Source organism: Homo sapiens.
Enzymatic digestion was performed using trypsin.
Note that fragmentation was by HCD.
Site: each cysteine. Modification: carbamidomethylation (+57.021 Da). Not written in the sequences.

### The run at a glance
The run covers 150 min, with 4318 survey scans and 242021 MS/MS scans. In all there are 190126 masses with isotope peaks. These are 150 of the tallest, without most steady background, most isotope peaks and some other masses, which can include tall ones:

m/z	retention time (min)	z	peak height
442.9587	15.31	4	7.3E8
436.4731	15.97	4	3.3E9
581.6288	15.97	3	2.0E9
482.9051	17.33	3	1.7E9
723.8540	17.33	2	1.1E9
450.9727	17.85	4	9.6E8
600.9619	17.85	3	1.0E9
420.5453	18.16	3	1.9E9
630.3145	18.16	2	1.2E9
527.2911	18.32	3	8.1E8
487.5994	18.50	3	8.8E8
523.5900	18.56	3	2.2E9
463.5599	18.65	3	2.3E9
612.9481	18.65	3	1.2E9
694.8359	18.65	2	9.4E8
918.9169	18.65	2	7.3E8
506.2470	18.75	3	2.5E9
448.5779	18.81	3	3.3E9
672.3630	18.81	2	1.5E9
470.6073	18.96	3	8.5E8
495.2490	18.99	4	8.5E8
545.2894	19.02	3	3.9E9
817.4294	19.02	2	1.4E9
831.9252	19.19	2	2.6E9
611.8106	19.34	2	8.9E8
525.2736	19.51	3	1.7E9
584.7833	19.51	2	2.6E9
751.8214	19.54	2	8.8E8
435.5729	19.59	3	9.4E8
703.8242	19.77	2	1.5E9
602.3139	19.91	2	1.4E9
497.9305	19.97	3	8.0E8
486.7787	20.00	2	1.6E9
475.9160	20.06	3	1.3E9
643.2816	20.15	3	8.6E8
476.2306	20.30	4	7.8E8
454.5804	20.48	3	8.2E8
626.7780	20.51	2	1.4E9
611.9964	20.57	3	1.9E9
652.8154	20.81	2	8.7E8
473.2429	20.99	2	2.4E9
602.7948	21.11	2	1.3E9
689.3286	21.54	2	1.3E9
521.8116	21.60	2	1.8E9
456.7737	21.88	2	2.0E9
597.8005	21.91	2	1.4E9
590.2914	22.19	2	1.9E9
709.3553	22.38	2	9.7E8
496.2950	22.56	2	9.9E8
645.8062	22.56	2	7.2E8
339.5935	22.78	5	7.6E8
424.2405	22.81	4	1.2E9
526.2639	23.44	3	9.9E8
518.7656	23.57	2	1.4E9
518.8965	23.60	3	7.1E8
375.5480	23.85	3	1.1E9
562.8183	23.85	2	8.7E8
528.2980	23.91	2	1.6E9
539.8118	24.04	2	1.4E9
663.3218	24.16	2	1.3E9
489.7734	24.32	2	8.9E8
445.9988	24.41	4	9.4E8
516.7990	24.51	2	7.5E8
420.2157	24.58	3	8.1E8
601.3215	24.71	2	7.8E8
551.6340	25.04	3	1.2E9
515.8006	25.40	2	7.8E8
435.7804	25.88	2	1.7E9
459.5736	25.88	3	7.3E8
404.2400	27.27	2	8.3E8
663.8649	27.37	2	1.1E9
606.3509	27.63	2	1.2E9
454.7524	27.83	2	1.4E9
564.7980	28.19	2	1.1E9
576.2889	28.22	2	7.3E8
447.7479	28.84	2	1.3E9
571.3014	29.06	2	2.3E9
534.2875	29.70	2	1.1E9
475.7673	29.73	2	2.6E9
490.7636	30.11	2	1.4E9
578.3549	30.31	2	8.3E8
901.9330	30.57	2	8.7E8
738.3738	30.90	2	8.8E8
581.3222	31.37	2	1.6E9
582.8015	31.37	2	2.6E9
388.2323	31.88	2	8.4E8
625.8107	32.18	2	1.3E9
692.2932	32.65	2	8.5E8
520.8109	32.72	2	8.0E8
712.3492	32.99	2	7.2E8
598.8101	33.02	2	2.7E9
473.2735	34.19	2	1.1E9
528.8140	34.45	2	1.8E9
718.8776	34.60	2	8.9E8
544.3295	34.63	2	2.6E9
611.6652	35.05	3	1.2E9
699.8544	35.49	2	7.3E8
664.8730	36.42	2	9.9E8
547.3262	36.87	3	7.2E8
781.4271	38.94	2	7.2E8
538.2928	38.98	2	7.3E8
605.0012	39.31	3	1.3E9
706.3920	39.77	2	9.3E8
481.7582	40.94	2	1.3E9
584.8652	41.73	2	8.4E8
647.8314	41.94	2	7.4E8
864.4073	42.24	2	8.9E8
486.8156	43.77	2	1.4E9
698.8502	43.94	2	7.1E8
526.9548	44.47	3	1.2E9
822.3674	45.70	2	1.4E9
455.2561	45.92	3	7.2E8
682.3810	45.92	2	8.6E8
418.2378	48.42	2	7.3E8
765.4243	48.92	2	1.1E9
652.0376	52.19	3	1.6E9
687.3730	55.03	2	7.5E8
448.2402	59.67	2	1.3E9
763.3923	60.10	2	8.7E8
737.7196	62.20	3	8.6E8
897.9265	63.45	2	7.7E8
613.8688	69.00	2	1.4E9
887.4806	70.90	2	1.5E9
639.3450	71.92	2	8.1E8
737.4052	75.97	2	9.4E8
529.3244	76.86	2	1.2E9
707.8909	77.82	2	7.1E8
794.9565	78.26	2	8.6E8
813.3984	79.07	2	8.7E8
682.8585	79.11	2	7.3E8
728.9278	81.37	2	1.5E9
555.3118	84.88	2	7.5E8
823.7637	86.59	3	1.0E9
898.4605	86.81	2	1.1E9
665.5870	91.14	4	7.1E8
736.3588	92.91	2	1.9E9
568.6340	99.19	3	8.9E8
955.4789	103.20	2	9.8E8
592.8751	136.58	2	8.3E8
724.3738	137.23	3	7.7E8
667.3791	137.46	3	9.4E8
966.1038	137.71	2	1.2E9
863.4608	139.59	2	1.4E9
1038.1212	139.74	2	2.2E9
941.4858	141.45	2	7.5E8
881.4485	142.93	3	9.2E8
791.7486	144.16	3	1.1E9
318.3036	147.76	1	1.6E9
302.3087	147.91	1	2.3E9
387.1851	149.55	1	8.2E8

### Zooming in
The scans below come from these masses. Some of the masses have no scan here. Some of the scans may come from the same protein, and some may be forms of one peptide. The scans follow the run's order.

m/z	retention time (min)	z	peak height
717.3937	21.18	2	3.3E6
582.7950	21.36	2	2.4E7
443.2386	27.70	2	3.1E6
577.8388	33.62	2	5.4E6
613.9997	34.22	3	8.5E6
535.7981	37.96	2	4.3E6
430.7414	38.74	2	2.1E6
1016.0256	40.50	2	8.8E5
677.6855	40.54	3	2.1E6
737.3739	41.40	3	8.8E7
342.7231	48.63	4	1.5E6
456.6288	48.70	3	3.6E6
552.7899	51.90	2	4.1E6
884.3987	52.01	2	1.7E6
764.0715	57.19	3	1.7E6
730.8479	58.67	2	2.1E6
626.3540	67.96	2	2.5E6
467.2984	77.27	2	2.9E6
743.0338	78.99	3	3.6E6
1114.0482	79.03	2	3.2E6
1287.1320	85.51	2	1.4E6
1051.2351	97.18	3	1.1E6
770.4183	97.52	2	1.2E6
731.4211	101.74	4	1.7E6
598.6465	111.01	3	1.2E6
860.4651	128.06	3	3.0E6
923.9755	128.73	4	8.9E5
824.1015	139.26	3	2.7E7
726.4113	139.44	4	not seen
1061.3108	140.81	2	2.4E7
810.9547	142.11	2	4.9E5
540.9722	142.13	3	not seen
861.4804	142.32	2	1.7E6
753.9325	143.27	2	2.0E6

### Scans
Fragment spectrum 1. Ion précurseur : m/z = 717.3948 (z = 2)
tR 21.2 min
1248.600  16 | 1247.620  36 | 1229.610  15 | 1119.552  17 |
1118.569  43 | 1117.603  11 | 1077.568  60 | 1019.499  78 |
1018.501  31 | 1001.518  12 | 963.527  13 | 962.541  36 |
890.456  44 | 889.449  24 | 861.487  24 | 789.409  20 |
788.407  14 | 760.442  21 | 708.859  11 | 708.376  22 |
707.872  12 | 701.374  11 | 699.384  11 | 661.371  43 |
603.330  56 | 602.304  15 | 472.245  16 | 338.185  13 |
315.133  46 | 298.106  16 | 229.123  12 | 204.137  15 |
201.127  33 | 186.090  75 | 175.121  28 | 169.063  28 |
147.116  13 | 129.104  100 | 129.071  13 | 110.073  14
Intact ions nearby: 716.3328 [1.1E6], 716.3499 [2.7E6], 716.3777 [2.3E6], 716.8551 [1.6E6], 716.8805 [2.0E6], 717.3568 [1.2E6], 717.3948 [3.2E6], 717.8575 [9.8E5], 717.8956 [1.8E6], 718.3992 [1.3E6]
Best candidate: DIKDTTVGTLSQR, probability 0.99
Identified fragments:
- 175.121: y1
- 661.371: y6
- 760.442: y7
- 861.487: y8
- 962.541: y9
- 1077.568: y10
- 603.330: y11 2+
- 229.123: b2
- 472.245: b4
- 201.127: a2
- 708.376: precursor-H2O 2+
Looks chimeric with: GQEVETSVTYYR (2+, m/z 716.35): b2 186.090, b3 315.133, y2 338.185, y4 602.304, y5 701.374, y6 788.407, y7 889.449, y8 1018.501

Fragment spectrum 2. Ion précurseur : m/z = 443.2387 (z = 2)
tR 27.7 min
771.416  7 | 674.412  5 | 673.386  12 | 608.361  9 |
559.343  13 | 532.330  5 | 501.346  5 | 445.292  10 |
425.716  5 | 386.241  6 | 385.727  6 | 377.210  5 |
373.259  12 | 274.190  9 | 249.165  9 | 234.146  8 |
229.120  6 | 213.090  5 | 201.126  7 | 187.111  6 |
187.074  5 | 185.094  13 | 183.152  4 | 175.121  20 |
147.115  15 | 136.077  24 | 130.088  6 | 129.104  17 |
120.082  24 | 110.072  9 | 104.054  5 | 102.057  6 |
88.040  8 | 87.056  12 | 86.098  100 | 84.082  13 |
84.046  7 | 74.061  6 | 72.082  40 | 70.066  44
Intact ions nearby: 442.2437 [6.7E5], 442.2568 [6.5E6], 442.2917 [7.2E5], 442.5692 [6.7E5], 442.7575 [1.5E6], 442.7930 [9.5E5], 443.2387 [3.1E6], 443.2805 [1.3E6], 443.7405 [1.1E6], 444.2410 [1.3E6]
Best candidate: DPNWVVR, probability 0.99
Identified fragments:
- 175.121: y1
- 274.190: y2
- 373.259: y3
- 559.343: y4
- 673.386: y5
- 385.727: y6 2+
- 213.090: b2
- 377.210: y6-NH3 2+
- 88.040: a1
- 185.094: a2
- 70.066: imm. P
- 72.082: imm. V
- 87.056: imm. N

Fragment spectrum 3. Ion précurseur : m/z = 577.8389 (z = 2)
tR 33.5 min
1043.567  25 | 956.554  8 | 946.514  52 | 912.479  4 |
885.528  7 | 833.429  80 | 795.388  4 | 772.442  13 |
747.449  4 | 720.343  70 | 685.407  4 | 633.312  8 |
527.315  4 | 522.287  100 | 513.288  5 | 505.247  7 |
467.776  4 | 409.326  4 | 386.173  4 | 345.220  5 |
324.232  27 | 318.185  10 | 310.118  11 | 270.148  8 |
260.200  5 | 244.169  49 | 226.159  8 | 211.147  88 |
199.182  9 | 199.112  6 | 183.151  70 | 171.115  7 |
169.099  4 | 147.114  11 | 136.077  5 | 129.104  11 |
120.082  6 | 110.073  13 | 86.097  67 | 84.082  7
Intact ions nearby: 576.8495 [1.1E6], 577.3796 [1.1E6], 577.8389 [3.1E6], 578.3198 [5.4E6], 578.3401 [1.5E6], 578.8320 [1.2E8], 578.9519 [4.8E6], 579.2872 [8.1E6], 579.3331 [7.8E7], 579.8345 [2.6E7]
Best candidate: TPALSSNVLPR, probability 0.80
Identified fragments:
- 685.407: y6
- 772.442: y7
- 885.528: y8
- 956.554: y9
- 527.315: y10 2+
- 199.112: b2
- 270.148: b3
- 171.115: a2
- 86.097: imm. L/I

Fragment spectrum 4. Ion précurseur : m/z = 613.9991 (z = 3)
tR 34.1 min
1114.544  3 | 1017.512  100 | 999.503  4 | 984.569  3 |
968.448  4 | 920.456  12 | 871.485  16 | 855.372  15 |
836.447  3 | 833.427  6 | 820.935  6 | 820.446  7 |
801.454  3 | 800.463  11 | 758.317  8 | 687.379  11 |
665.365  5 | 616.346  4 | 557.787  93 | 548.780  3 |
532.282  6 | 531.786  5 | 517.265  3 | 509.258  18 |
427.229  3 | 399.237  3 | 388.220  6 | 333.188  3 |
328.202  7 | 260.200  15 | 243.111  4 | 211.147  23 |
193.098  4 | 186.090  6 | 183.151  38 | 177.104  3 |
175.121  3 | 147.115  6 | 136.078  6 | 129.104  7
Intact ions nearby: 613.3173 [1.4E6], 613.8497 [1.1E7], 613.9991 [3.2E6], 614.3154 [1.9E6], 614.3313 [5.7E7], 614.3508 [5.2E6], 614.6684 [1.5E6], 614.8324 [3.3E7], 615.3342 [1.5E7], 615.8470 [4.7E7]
Best candidate: unassigned

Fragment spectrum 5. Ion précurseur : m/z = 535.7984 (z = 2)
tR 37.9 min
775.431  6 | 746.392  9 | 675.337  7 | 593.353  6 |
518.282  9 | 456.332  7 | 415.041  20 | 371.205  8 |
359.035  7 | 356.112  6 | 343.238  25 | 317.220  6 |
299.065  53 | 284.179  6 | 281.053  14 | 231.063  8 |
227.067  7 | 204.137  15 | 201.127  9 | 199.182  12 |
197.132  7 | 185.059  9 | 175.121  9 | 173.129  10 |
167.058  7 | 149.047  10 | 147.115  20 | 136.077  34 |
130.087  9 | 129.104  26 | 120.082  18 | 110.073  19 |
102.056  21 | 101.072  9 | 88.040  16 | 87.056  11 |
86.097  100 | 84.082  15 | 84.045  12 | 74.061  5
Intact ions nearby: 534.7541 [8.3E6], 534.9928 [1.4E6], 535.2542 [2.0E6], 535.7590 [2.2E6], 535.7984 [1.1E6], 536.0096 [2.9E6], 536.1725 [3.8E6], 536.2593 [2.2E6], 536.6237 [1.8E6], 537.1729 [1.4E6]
Best candidate: EDELQIPVK, probability 0.30
Identified fragments:
- 147.115: y1
- 343.238: y3
- 129.104: y1-H2O
- 130.087: y1-NH3
- 284.179: y5-NH3 2+
- 227.067: b2-H2O
- 356.112: b3-H2O
- 102.056: a1
- 84.045: imm. E-H2O
- 84.082: imm. K-NH3
- 86.097: imm. L/I
- 88.040: imm. D
- 101.072: imm. Q

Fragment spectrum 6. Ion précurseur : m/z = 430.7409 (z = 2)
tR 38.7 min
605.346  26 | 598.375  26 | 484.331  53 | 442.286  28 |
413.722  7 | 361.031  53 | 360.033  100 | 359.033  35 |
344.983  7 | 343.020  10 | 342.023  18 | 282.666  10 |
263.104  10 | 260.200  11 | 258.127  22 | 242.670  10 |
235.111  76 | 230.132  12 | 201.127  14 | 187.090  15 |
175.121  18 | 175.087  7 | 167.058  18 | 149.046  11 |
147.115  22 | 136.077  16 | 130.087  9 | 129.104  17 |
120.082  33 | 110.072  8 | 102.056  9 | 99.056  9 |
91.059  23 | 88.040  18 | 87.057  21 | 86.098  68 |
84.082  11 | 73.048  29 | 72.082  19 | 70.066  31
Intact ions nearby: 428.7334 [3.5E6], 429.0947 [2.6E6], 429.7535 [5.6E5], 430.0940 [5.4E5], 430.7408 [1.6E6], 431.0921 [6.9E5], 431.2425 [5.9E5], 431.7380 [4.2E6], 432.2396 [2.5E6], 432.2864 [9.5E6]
Best candidate: DFNPLVR, probability 0.80
Identified fragments:
- 175.121: y1
- 484.331: y4
- 242.670: y4 2+
- 598.375: y5
- 263.104: b2
- 88.040: a1
- 235.111: a2
- 70.066: imm. P
- 72.082: imm. V
- 86.098: imm. L/I
- 87.057: imm. N
- 120.082: imm. F

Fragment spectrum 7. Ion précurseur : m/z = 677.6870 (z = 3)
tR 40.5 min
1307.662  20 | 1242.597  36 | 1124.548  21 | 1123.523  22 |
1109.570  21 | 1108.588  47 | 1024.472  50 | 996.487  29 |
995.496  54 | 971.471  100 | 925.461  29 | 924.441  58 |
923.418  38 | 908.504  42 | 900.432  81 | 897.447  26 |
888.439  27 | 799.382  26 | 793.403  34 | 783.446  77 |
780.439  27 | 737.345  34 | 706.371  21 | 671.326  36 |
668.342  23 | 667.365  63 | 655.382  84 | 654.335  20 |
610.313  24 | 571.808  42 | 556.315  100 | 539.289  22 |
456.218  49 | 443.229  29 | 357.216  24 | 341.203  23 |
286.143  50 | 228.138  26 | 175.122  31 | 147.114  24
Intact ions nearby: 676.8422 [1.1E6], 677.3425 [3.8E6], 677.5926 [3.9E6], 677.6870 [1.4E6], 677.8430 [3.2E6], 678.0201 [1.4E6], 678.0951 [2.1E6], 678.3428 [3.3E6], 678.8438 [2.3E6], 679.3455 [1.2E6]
Best candidate: RLPDGQLQVTWEDSTTGK, probability 0.90
Identified fragments:
- 147.114: y1
- 737.345: y7
- 923.418: y8
- 1024.472: y9
- 1123.523: y10
- 539.289: b5
- 667.365: b6
- 780.439: b7
- 908.504: b8
- 175.122: b3-H2O 2+

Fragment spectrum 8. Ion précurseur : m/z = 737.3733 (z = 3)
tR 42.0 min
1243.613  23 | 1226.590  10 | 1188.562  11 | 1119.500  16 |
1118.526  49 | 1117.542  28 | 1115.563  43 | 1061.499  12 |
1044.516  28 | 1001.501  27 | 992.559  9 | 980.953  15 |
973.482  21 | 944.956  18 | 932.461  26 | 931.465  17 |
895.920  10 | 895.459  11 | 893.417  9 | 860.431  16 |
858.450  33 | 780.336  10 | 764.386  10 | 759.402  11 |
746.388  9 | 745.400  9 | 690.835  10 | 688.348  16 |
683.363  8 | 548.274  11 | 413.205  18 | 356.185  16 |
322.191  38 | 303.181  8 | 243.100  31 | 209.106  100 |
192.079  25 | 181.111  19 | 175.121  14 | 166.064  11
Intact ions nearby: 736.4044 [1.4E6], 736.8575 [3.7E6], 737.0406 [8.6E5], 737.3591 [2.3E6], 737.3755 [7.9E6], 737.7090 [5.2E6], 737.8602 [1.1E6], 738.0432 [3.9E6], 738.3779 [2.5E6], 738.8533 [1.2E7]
Best candidate: AHIVFDFHQAADGIQEQQR, probability 0.99
Identified fragments:
- 175.121: y1
- 303.181: y2
- 688.348: y5
- 858.450: y7
- 973.482: y8
- 1044.516: y9
- 1115.563: y10
- 1243.613: y11
- 690.835: y12 2+
- 764.386: y13 2+
- 944.956: y16 2+
- 1001.501: y17 2+
- 209.106: b2
- 322.191: b3
- 683.363: b6
- 548.274: b9 2+
- 1226.590: y11-NH3
- 181.111: a2

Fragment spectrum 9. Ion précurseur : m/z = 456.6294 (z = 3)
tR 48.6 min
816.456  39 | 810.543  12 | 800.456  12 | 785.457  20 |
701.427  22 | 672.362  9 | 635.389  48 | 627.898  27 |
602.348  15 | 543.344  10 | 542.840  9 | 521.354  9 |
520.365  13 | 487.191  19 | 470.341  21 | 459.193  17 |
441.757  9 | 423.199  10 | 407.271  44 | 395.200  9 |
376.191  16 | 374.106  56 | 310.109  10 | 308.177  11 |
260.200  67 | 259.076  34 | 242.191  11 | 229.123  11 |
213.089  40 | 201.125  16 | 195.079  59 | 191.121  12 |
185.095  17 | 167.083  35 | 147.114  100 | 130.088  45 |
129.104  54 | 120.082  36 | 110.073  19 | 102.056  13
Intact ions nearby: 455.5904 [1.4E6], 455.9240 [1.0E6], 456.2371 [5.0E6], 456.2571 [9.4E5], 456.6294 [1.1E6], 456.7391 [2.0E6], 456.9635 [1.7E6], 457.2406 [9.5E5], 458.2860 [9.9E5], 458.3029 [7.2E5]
Best candidate: IGIHHGGLLPILK, probability 0.99
Identified fragments:
- 147.114: y1
- 260.200: y2
- 470.341: y4
- 810.543: y8
- 542.840: y10 2+
- 627.898: y12 2+
- 308.177: b6 2+
- 672.362: b7
- 785.457: b8
- 129.104: y1-H2O
- 130.088: y1-NH3
- 242.191: y2-H2O
- 110.073: imm. H
- 543.344: y10 2+ isotope

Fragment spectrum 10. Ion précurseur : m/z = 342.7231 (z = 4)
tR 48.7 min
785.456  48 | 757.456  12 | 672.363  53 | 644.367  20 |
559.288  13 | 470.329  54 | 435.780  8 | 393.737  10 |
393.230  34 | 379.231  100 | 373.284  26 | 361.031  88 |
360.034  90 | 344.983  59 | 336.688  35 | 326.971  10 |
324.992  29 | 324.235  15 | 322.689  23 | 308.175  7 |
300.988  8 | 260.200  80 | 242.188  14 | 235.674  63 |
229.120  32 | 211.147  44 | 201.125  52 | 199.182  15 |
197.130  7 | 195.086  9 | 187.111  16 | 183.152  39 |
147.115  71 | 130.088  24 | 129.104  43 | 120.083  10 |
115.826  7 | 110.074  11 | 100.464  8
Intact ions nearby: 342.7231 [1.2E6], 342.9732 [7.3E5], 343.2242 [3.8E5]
Same neutral mass as scan 9, in a different charge state and at about the same time. Shared peaks include that scan's b6 2+, b7, b8, y1 and y2.
Best candidate: IGIHHGGLLPILK, probability 0.99
Identified fragments:
- 147.115: y1
- 260.200: y2
- 373.284: y3
- 235.674: y4 2+
- 308.175: b6 2+
- 672.363: b7
- 336.688: b7 2+
- 785.456: b8
- 393.230: b8 2+
- 129.104: y1-H2O
- 130.088: y1-NH3
- 242.188: y2-H2O
- 644.367: a7
- 757.456: a8
- 324.235: LLP internal
- 110.074: imm. H

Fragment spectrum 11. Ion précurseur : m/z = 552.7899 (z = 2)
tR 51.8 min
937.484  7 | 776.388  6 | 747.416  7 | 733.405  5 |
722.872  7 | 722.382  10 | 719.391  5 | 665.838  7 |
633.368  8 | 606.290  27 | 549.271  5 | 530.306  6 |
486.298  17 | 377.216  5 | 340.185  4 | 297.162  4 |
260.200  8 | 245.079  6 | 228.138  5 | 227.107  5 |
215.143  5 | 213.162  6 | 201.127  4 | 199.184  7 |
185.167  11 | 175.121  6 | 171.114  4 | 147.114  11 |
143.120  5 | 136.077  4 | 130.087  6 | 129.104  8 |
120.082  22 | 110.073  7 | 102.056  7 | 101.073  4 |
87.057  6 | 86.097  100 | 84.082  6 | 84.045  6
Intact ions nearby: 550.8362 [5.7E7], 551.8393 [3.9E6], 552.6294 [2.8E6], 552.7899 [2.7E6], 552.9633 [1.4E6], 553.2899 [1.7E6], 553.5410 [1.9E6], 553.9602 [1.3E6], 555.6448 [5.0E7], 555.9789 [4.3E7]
Best candidate: EDLNFPEIK, probability 0.99
Identified fragments:
- 147.114: y1
- 260.200: y2
- 486.298: y4
- 633.368: y5
- 747.416: y6
- 245.079: b2
- 129.104: y1-H2O
- 130.087: y1-NH3
- 102.056: a1
- 227.107: PE internal
- 228.138: LN internal
- 84.045: imm. E-H2O
- 84.082: imm. K-NH3
- 86.097: imm. L/I
- 87.057: imm. N
- 120.082: imm. F

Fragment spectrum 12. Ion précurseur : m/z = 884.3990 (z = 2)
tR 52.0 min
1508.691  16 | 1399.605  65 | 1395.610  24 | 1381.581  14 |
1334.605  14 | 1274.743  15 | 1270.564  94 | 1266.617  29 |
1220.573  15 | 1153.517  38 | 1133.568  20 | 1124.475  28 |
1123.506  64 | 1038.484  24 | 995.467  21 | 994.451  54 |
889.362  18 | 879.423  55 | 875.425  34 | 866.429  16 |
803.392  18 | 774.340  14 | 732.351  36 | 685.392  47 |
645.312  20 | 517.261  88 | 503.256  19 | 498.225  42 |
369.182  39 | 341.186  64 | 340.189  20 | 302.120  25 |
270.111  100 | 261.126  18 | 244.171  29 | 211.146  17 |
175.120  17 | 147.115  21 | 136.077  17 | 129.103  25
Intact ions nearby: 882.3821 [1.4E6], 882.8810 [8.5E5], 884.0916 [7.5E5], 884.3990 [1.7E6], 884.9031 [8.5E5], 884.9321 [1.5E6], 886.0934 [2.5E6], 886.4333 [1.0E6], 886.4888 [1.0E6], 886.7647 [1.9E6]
Best candidate: PGDVEFEDFSQPMNR, probability 0.99
Identified fragments:
- 175.120: y1
- 517.261: y4
- 645.312: y5
- 732.351: y6
- 879.423: y7
- 994.451: y8
- 1123.506: y9
- 1270.564: y10
- 1399.605: y11
- 270.111: b3
- 369.182: b4
- 498.225: b5
- 774.340: b7
- 889.362: b8
- 1381.581: y11-H2O
- 341.186: a4

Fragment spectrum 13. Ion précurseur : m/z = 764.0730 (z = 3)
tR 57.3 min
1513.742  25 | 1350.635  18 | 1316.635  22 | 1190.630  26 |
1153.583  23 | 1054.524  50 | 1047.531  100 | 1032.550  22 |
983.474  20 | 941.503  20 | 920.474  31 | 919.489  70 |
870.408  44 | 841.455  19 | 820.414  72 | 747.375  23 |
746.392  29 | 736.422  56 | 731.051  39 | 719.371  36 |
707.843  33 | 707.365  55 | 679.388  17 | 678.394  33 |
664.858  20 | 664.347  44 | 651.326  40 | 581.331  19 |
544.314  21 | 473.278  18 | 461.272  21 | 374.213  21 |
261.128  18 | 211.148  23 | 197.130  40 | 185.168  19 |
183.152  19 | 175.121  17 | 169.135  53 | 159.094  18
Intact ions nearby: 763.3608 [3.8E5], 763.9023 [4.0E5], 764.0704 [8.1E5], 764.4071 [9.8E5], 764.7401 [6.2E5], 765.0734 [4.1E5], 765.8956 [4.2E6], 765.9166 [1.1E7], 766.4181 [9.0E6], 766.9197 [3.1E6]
Best candidate: VPPN(deam)GLVVYCGTIVTEEGKEK, probability 0.95
Identified fragments:
- 461.272: y4
- 719.371: y6
- 820.414: y7
- 919.489: y8
- 1032.550: y9
- 1190.630: y11
- 1350.635: y12
- 1513.742: y13
- 941.503: y17 2+
- 1047.531: y19 2+
- 197.130: b2
- 678.394: b7
- 169.135: a2
- 581.331: PN(deam)GLVV internal

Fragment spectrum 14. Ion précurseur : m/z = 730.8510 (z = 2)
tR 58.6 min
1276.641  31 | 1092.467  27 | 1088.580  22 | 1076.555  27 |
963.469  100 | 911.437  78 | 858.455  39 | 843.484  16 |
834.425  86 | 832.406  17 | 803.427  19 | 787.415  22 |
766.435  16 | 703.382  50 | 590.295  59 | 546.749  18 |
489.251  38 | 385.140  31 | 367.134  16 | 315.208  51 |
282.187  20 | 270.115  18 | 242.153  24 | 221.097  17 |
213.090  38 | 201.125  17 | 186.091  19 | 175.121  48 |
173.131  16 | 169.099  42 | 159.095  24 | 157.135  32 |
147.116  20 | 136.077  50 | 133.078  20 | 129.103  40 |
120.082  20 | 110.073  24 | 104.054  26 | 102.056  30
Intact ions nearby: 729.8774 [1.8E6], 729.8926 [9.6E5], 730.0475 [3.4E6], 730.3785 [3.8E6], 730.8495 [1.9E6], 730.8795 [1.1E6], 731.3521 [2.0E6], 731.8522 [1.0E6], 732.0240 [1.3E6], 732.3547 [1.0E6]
Best candidate: DGPDLEMLTGQER, probability 0.99
Identified fragments:
- 175.121: y1
- 489.251: y4
- 590.295: y5
- 703.382: y6
- 834.425: y7
- 963.469: y8
- 1076.555: y9
- 270.115: b3
- 385.140: b4
- 102.056: imm. E
- 104.054: imm. M

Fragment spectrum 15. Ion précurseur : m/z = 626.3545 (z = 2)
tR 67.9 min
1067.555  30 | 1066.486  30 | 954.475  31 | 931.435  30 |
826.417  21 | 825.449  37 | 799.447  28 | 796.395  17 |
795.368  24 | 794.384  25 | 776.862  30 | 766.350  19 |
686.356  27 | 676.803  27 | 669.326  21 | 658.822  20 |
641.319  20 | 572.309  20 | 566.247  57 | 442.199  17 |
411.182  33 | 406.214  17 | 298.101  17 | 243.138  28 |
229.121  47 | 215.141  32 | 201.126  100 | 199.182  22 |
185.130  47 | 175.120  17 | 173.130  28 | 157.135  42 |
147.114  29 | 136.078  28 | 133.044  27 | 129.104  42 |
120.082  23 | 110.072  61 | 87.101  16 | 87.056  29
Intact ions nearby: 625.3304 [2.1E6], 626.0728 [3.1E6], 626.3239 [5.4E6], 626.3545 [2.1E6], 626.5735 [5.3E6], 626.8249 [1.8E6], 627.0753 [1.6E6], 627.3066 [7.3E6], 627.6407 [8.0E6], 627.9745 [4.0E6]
Best candidate: ALIEAITEYTK, probability 0.99
Identified fragments:
- 147.114: y1
- 641.319: y5
- 825.449: y7
- 954.475: y8
- 1067.555: y9
- 185.130: b2
- 129.104: y1-H2O
- 157.135: a2
- 136.078: imm. Y

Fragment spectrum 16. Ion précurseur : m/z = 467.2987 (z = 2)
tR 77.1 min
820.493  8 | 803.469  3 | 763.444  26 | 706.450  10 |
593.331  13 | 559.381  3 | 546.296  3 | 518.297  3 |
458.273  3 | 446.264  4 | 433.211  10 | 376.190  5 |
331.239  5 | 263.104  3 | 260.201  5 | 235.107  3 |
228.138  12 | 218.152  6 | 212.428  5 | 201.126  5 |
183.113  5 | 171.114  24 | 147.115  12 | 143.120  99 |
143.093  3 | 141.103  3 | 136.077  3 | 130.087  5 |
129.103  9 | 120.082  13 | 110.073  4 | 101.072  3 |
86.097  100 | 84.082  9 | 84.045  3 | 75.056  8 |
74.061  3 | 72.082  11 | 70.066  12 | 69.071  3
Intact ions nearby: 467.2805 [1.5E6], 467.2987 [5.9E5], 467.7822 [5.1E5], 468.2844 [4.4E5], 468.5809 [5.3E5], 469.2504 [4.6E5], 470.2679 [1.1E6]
Best candidate: INFSVILK, probability 0.99
Identified fragments:
- 147.115: y1
- 260.201: y2
- 559.381: y5
- 706.450: y6
- 820.493: y7
- 228.138: b2
- 129.103: y1-H2O
- 130.087: y1-NH3
- 803.469: y7-NH3
- 72.082: imm. V
- 84.082: imm. K-NH3
- 86.097: imm. L/I
- 120.082: imm. F

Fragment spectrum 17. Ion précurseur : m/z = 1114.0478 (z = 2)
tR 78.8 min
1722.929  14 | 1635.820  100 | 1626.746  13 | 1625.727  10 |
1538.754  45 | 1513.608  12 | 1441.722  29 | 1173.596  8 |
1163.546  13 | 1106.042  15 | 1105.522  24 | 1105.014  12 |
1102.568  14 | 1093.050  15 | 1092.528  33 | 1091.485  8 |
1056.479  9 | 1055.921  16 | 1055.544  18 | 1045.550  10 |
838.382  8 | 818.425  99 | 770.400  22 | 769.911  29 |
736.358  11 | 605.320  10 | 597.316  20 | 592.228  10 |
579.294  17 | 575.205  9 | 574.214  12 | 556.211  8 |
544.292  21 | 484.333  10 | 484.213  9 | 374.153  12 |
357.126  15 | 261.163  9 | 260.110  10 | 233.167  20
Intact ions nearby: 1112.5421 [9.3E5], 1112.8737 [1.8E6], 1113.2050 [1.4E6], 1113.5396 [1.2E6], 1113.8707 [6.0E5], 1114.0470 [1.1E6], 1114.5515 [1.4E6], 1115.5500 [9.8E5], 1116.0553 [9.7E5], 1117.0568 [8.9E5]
Best candidate: QMNMSPPPGNAGPVIMSIEEK, probability 0.99
Identified fragments:
- 605.320: y5
- 736.358: y6
- 1045.550: y9
- 1102.568: y10
- 1173.596: y11
- 1441.722: y14
- 769.911: y15 2+
- 1635.820: y16
- 818.425: y16 2+
- 260.110: b2
- 374.153: b3
- 592.228: b5
- 357.126: b3-NH3
- 574.214: b5-H2O
- 575.205: b5-NH3
- 1105.014: precursor-H2O 2+
- 1105.522: precursor-NH3 2+

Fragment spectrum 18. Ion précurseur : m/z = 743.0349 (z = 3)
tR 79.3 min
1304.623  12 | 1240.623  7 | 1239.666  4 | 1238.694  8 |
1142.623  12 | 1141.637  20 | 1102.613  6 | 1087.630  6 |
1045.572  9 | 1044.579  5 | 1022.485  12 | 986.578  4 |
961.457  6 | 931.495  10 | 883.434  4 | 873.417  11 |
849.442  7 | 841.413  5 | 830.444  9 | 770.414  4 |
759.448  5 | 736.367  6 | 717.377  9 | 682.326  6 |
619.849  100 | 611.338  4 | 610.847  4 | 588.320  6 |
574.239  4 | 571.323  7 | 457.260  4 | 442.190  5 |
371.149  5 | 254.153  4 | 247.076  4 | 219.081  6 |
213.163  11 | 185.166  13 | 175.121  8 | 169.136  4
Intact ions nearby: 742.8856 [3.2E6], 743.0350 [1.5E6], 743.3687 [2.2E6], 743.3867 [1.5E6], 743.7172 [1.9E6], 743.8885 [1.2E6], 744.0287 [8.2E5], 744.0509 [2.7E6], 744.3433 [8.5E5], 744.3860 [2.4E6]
Best candidate: QMNMSPPPGNAGPVIMSIEEK, probability 0.60
Identified fragments:
- 736.367: y6
- 849.442: y7
- 1045.572: y9
- 931.495: y8-NH3

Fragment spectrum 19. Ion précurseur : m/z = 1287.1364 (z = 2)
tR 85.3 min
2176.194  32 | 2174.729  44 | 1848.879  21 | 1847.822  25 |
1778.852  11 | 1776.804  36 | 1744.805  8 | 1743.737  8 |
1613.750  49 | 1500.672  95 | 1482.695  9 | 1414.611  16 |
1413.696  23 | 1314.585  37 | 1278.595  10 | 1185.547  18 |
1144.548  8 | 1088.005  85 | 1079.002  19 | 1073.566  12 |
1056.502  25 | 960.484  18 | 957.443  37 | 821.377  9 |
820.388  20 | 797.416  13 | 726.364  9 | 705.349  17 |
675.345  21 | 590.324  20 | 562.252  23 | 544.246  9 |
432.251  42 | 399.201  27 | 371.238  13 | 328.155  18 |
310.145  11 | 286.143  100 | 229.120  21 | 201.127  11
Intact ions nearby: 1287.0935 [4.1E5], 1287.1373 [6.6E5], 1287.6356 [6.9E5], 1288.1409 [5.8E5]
Best candidate: DLGLPTEAYISVEEVHDDGTPTSK, probability 0.99
Identified fragments:
- 432.251: y4
- 590.324: y6
- 705.349: y7
- 820.388: y8
- 957.443: y9
- 1056.502: y10
- 1185.547: y11
- 1314.585: y12
- 1500.672: y14
- 1613.750: y15
- 1776.804: y16
- 1088.005: y20 2+
- 1144.548: y21 2+
- 229.120: b2
- 286.143: b3
- 726.364: b7
- 797.416: b8
- 960.484: b9
- 1073.566: b10
- 1482.695: y14-H2O
- 1079.002: y20-H2O 2+
- 201.127: a2
- 1278.595: precursor-NH3 2+
- 328.155: PTE internal
- 562.252: PTEAY internal
- 675.345: PTEAYI internal

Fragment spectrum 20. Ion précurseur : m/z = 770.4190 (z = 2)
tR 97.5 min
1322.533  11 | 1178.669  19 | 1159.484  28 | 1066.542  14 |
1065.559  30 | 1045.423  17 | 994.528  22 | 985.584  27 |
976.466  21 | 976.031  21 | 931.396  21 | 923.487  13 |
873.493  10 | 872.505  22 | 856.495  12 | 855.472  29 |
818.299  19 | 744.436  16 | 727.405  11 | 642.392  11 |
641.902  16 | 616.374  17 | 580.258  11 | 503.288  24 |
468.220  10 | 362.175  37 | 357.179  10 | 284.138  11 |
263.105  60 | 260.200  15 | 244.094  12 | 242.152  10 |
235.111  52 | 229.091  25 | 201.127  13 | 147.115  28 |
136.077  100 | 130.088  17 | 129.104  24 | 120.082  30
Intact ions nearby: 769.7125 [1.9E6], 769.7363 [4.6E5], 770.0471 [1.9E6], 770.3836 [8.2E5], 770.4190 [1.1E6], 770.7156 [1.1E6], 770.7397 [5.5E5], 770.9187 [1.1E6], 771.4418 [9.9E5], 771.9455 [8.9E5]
Best candidate: DFVLAANSYDLAIK, probability 0.99
Identified fragments:
- 147.115: y1
- 260.200: y2
- 923.487: y8
- 994.528: y9
- 1065.559: y10
- 1178.669: y11
- 263.105: b2
- 362.175: b3
- 129.104: y1-H2O
- 130.088: y1-NH3
- 235.111: a2
- 120.082: imm. F
- 136.077: imm. Y

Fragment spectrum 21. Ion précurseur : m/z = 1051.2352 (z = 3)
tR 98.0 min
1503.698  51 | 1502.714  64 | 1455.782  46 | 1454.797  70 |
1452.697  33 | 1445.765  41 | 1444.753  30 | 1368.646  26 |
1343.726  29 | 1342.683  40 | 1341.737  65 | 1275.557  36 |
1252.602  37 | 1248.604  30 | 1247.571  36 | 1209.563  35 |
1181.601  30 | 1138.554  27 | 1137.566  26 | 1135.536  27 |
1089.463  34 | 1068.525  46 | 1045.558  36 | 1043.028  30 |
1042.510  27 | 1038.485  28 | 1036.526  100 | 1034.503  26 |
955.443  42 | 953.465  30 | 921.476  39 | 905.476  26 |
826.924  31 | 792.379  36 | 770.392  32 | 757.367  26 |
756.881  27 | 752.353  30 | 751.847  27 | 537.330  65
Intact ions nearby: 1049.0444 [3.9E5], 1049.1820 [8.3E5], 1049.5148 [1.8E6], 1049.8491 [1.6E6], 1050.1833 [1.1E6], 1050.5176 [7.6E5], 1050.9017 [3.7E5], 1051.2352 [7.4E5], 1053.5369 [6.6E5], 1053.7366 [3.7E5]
Best candidate: none found

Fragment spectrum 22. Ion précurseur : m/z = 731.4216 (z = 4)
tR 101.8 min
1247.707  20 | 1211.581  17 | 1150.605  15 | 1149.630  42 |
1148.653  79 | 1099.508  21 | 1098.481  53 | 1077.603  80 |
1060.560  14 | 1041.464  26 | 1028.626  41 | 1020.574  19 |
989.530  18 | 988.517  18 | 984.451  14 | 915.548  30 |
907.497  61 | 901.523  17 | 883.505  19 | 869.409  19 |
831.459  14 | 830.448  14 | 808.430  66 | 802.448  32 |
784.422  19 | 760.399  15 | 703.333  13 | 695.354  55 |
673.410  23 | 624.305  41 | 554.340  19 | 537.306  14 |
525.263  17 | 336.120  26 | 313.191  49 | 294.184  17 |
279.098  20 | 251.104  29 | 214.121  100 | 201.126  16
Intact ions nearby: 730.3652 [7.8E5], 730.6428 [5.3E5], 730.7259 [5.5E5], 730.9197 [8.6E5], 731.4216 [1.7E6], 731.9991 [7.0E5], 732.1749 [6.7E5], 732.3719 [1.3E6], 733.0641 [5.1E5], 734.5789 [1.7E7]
Best candidate: VAETAVQLFISGDKVNVAGLVLAGSADFK as its M+3 isotope, probability 0.85
Identified fragments:
- 294.184: y2
- 624.305: y6
- 808.430: y8
- 907.497: y9
- 1020.574: y10
- 1077.603: y11
- 1148.653: y12
- 1247.707: y13
- 313.191: VNV internal

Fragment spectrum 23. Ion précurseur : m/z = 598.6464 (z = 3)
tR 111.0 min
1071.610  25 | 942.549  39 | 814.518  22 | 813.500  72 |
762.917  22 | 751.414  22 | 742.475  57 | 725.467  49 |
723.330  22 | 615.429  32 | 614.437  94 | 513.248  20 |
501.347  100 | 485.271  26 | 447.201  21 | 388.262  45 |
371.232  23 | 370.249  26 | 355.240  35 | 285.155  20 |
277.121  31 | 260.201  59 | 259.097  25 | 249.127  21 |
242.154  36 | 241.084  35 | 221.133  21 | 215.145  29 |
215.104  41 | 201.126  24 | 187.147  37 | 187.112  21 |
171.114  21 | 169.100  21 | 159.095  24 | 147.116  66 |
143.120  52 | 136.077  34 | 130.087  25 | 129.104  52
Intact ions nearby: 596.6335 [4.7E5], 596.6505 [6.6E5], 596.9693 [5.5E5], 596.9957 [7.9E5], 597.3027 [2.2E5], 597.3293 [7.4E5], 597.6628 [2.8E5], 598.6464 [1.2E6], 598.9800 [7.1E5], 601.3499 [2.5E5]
Best candidate: VDMTFEEEAQLLQLK, probability 0.99
Identified fragments:
- 147.116: y1
- 260.201: y2
- 388.262: y3
- 501.347: y4
- 614.437: y5
- 742.475: y6
- 942.549: y8
- 1071.610: y9
- 215.104: b2
- 447.201: b4
- 129.104: y1-H2O
- 130.087: y1-NH3
- 370.249: y3-H2O
- 371.232: y3-NH3
- 725.467: y6-NH3
- 187.112: a2

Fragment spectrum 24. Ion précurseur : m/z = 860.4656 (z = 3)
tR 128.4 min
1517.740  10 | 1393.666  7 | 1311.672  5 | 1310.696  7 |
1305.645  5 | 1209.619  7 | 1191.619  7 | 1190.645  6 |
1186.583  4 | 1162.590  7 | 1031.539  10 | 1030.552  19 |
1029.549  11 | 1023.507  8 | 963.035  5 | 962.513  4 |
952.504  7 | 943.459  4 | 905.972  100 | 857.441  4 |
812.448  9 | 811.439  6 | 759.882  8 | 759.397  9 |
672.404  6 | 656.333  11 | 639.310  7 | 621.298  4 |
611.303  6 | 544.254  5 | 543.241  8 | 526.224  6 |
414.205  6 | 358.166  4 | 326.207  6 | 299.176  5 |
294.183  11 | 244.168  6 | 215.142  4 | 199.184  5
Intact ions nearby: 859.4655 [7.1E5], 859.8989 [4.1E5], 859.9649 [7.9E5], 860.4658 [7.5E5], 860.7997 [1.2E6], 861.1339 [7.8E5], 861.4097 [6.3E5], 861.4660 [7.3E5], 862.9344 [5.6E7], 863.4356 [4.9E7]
Best candidate: IEDANLIPPVPDDKFQDLVDAVR, probability 0.90
Identified fragments:
- 672.404: y6
- 1190.645: y10
- 1517.740: y13
- 857.441: y15 2+
- 905.972: y16 2+
- 962.513: y17 2+
- 358.166: b3
- 543.241: b5
- 656.333: b6
- 759.397: b14 2+
- 526.224: b5-NH3
- 639.310: b6-NH3
- 215.142: a2
- 294.183: PPV internal

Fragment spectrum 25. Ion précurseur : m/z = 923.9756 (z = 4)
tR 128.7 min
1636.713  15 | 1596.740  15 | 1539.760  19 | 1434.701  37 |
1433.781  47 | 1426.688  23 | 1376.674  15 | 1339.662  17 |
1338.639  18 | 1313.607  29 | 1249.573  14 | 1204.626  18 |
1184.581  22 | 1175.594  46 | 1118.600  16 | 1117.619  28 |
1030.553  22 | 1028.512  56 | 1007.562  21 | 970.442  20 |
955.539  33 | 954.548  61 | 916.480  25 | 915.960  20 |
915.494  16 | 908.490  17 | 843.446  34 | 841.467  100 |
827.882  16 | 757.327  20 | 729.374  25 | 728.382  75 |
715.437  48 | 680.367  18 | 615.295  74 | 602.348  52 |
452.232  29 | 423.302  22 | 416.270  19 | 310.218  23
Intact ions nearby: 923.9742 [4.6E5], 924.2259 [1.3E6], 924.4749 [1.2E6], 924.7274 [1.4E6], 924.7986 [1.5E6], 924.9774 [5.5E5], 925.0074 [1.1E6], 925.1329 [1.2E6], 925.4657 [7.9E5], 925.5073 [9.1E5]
Best candidate: RLPDGQLQVTWEDSTTGKEDTGTFDTVLWAIGR, probability 0.60
Identified fragments:
- 416.270: y4
- 602.348: y5
- 715.437: y6
- 1030.553: y9
- 908.490: b8
- 1007.562: b9
- 1249.573: b23-H2O 2+
Looks chimeric with: VPVDPATYGQFYGGDSYIILYNYR (3+, m/z 924.47): y4 615.295, b7 680.367, y7 954.548, b10 1028.512, b12 1338.639

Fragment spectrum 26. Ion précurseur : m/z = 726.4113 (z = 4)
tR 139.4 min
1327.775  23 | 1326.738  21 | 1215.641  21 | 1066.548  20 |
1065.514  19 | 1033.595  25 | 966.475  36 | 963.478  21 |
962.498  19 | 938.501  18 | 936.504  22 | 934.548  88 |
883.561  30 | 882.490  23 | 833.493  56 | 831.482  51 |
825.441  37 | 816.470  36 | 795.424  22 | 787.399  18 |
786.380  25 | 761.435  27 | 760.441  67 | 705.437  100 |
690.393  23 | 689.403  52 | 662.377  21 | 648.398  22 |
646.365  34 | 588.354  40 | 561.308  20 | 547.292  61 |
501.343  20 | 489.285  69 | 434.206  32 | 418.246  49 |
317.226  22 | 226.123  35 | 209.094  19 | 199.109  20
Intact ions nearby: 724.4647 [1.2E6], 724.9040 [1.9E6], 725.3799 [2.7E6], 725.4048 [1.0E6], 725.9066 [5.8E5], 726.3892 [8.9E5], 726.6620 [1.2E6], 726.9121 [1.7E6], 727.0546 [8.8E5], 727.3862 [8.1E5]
Best candidate: EPPQLVLGLHFLGPNAGEVTQGFALGIK, probability 0.60
Identified fragments:
- 317.226: y3
- 501.343: y5
- 648.398: y6
- 705.437: y7
- 833.493: y8
- 934.548: y9
- 1033.595: y10
- 690.393: y20 3+
- 209.094: b2-H2O
- 434.206: b4-H2O
- 547.292: b5-H2O
- 646.365: b6-H2O
- 760.441: b7-NH3
- 816.470: b8-H2O
- 1326.738: b12-H2O
- 1327.775: b12-NH3
- 199.109: a2
Looks chimeric with: GLVSTLQSATEQMAATVAGSVR (3+, m/z 726.39): y4 418.246, y5 489.285, y6 588.354, y7 689.403

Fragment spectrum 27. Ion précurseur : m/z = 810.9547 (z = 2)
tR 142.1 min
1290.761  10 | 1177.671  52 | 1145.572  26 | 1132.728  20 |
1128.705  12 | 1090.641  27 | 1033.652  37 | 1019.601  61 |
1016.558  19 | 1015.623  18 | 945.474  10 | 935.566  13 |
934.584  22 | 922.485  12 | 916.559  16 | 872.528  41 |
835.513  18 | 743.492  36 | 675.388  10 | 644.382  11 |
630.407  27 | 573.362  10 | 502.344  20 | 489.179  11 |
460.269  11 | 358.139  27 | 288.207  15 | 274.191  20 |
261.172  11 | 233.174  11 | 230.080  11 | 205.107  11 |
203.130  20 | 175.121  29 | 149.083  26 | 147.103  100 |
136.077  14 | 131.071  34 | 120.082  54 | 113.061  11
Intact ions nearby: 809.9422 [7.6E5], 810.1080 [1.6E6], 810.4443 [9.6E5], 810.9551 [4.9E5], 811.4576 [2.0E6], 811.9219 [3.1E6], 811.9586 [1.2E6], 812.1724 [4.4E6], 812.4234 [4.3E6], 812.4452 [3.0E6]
Best candidate: NDQMVVVYLASLIR, probability 0.99
Identified fragments:
- 175.121: y1
- 288.207: y2
- 835.513: y7
- 934.584: y8
- 1033.652: y9
- 1132.728: y10
- 230.080: b2
- 358.139: b3
- 489.179: b4
- 136.077: imm. Y

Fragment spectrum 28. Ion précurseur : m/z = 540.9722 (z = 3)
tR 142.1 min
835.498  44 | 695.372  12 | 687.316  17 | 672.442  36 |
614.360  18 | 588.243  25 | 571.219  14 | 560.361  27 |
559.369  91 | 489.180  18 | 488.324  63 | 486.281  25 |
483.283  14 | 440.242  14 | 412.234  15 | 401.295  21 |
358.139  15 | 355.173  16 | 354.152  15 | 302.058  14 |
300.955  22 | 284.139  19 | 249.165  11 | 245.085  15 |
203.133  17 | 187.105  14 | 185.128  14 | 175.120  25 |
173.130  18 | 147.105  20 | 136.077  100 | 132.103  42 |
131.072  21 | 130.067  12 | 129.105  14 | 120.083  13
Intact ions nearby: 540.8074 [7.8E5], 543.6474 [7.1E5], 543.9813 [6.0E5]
Same neutral mass as scan 27, at another charge and at about the same time. Shared peaks include scan 27's b3, b4, y1 and y7.
Best candidate: NDQMVVVYLASLIR, probability 0.99
Identified fragments:
- 175.120: y1
- 401.295: y3
- 488.324: y4
- 559.369: y5
- 672.442: y6
- 835.498: y7
- 358.139: b3
- 489.180: b4
- 588.243: b5
- 687.316: b6
- 571.219: b5-NH3
- 185.128: LA internal
- 136.077: imm. Y

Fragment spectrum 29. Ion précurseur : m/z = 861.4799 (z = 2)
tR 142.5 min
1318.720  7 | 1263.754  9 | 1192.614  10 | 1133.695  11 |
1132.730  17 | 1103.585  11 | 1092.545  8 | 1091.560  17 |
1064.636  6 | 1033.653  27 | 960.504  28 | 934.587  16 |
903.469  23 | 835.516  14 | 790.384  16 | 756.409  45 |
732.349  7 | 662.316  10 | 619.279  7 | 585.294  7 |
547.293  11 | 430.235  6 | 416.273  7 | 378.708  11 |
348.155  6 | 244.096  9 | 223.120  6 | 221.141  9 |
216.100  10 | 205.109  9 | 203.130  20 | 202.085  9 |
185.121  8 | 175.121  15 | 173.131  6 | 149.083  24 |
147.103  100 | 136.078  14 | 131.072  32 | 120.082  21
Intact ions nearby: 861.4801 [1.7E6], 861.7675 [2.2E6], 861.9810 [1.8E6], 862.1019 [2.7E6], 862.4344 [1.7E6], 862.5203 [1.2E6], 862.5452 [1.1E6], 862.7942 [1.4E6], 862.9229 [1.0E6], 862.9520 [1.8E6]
Against scan 27, the neutral mass is about 101.05 Da heavier. The peaks in common include scan 27's y1, y7, y8, y9 and y10.
Best candidate: TNDQMVVVYLASLIR, probability 0.99
Identified fragments:
- 175.121: y1
- 835.516: y7
- 934.587: y8
- 1033.653: y9
- 1132.730: y10
- 1263.754: y11
- 216.100: b2
- 136.078: imm. Y

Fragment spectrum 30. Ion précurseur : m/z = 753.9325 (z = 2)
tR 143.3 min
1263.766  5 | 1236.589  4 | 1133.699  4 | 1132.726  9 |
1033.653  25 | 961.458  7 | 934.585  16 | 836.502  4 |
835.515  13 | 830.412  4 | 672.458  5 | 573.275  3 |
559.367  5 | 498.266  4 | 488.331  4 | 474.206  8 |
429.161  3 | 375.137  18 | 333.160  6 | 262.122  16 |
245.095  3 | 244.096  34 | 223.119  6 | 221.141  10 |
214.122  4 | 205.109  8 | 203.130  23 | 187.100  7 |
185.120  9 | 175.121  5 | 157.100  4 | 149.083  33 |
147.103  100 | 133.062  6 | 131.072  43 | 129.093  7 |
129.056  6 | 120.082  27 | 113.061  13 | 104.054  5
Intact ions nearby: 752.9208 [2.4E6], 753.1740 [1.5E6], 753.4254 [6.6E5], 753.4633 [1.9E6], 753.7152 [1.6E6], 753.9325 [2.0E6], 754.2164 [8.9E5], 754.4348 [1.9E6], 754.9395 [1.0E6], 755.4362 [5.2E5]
Relative to scan 28, this peptide measures about 114.04 Da lighter. The peaks in common include scan 28's y1, y5 and y7. Shifted by that mass: scan 28's b3 to 244.096 (b2 here), b4 to 375.137 (b3 here), b5 to 474.206 (b4 here), b6 to 573.275 (b5 here).
Best candidate: DQMVVVYLASLIR, probability 0.99
Identified fragments:
- 175.121: y1
- 559.367: y5
- 835.515: y7
- 934.585: y8
- 1033.653: y9
- 1132.726: y10
- 1263.766: y11
- 244.096: b2
- 375.137: b3
- 474.206: b4
- 573.275: b5
- 104.054: imm. M

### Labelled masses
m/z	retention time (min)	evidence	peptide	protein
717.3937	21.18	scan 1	DIKDTTVGTLSQR	PSMD7
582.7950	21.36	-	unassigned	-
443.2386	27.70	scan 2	DPNWVVR	THBS1
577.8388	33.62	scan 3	TPALSSNVLPR (uncertain)	LNPK, if the peptide is right
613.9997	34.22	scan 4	unassigned	-
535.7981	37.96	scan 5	EDELQIPVK (only a guess)	ADSS2, if the peptide is right
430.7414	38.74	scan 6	DFNPLVR (uncertain)	QTRT2, if the peptide is right
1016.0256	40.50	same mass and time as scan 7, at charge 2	RLPDGQLQVTWEDSTTGK	TXNRD2
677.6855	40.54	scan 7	RLPDGQLQVTWEDSTTGK	TXNRD2
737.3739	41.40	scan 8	AHIVFDFHQAADGIQEQQR	ADSS2
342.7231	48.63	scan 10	IGIHHGGLLPILK	MTREX
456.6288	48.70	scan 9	IGIHHGGLLPILK	MTREX
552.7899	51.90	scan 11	EDLNFPEIK	NOC2L
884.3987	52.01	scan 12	PGDVEFEDFSQPMNR	TRIP10
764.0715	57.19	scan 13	VPPN(deam)GLVVYCGTIVTEEGKEK	ETF1
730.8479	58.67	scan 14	DGPDLEMLTGQER	FKBP8
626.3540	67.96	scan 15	ALIEAITEYTK	DIABLO
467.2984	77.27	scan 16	INFSVILK	NOC2L
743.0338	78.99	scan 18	QMNMSPPPGNAGPVIMSIEEK (uncertain)	PABPN1 (or a close relative), if the peptide is right
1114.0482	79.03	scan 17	QMNMSPPPGNAGPVIMSIEEK	PABPN1 (or a close relative)
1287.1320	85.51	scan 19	DLGLPTEAYISVEEVHDDGTPTSK	PSMD7
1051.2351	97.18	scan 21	unassigned	-
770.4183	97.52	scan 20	DFVLAANSYDLAIK	FKBP8
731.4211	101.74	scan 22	VAETAVQLFISGDKVNVAGLVLAGSADFK as its M+3 isotope	ETF1
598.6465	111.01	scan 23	VDMTFEEEAQLLQLK	FKBP8
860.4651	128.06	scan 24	IEDANLIPPVPDDKFQDLVDAVR	THBS1
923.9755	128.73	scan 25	RLPDGQLQVTWEDSTTGKEDTGTFDTVLWAIGR (uncertain)	TXNRD2, if the peptide is right
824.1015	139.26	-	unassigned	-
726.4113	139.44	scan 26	EPPQLVLGLHFLGPNAGEVTQGFALGIK (uncertain)	TXNRD2, if the peptide is right
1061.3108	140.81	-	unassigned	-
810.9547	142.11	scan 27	NDQMVVVYLASLIR	PSMD7
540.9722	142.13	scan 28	NDQMVVVYLASLIR	PSMD7
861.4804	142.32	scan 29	TNDQMVVVYLASLIR	PSMD7
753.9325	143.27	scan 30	DQMVVVYLASLIR	PSMD7

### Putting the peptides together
- Scans 1, 19, 27, 28, 29 and 30: 5 peptides of 26S proteasome non-ATPase regulatory subunit 7 (PSMD7, P51665). These scans cover residues 130-153, 178-190 and 253-267 of its 324 residues.
- Scans 2 and 24: 2 peptides of Thrombospondin-1 (THBS1, P07996). These scans cover residues 61-83 and 974-980 of its 1170 residues.
- Scans 11 and 16: 2 peptides of Nucleolar complex protein 2 homolog (NOC2L, Q9Y3T9). These scans cover residues 500-507 and 641-649 of its 749 residues.
- Scans 13 and 22: 2 peptides of Eukaryotic peptide chain release factor subunit 1 (ETF1, P62495). These scans cover residues 88-108 and 205-233 of its 437 residues.
- Scans 14, 20 and 23: 3 peptides of Peptidyl-prolyl cis-trans isomerase FKBP8 (FKBP8, Q14318). These scans cover residues 205-217, 236-249 and 257-271 of its 412 residues.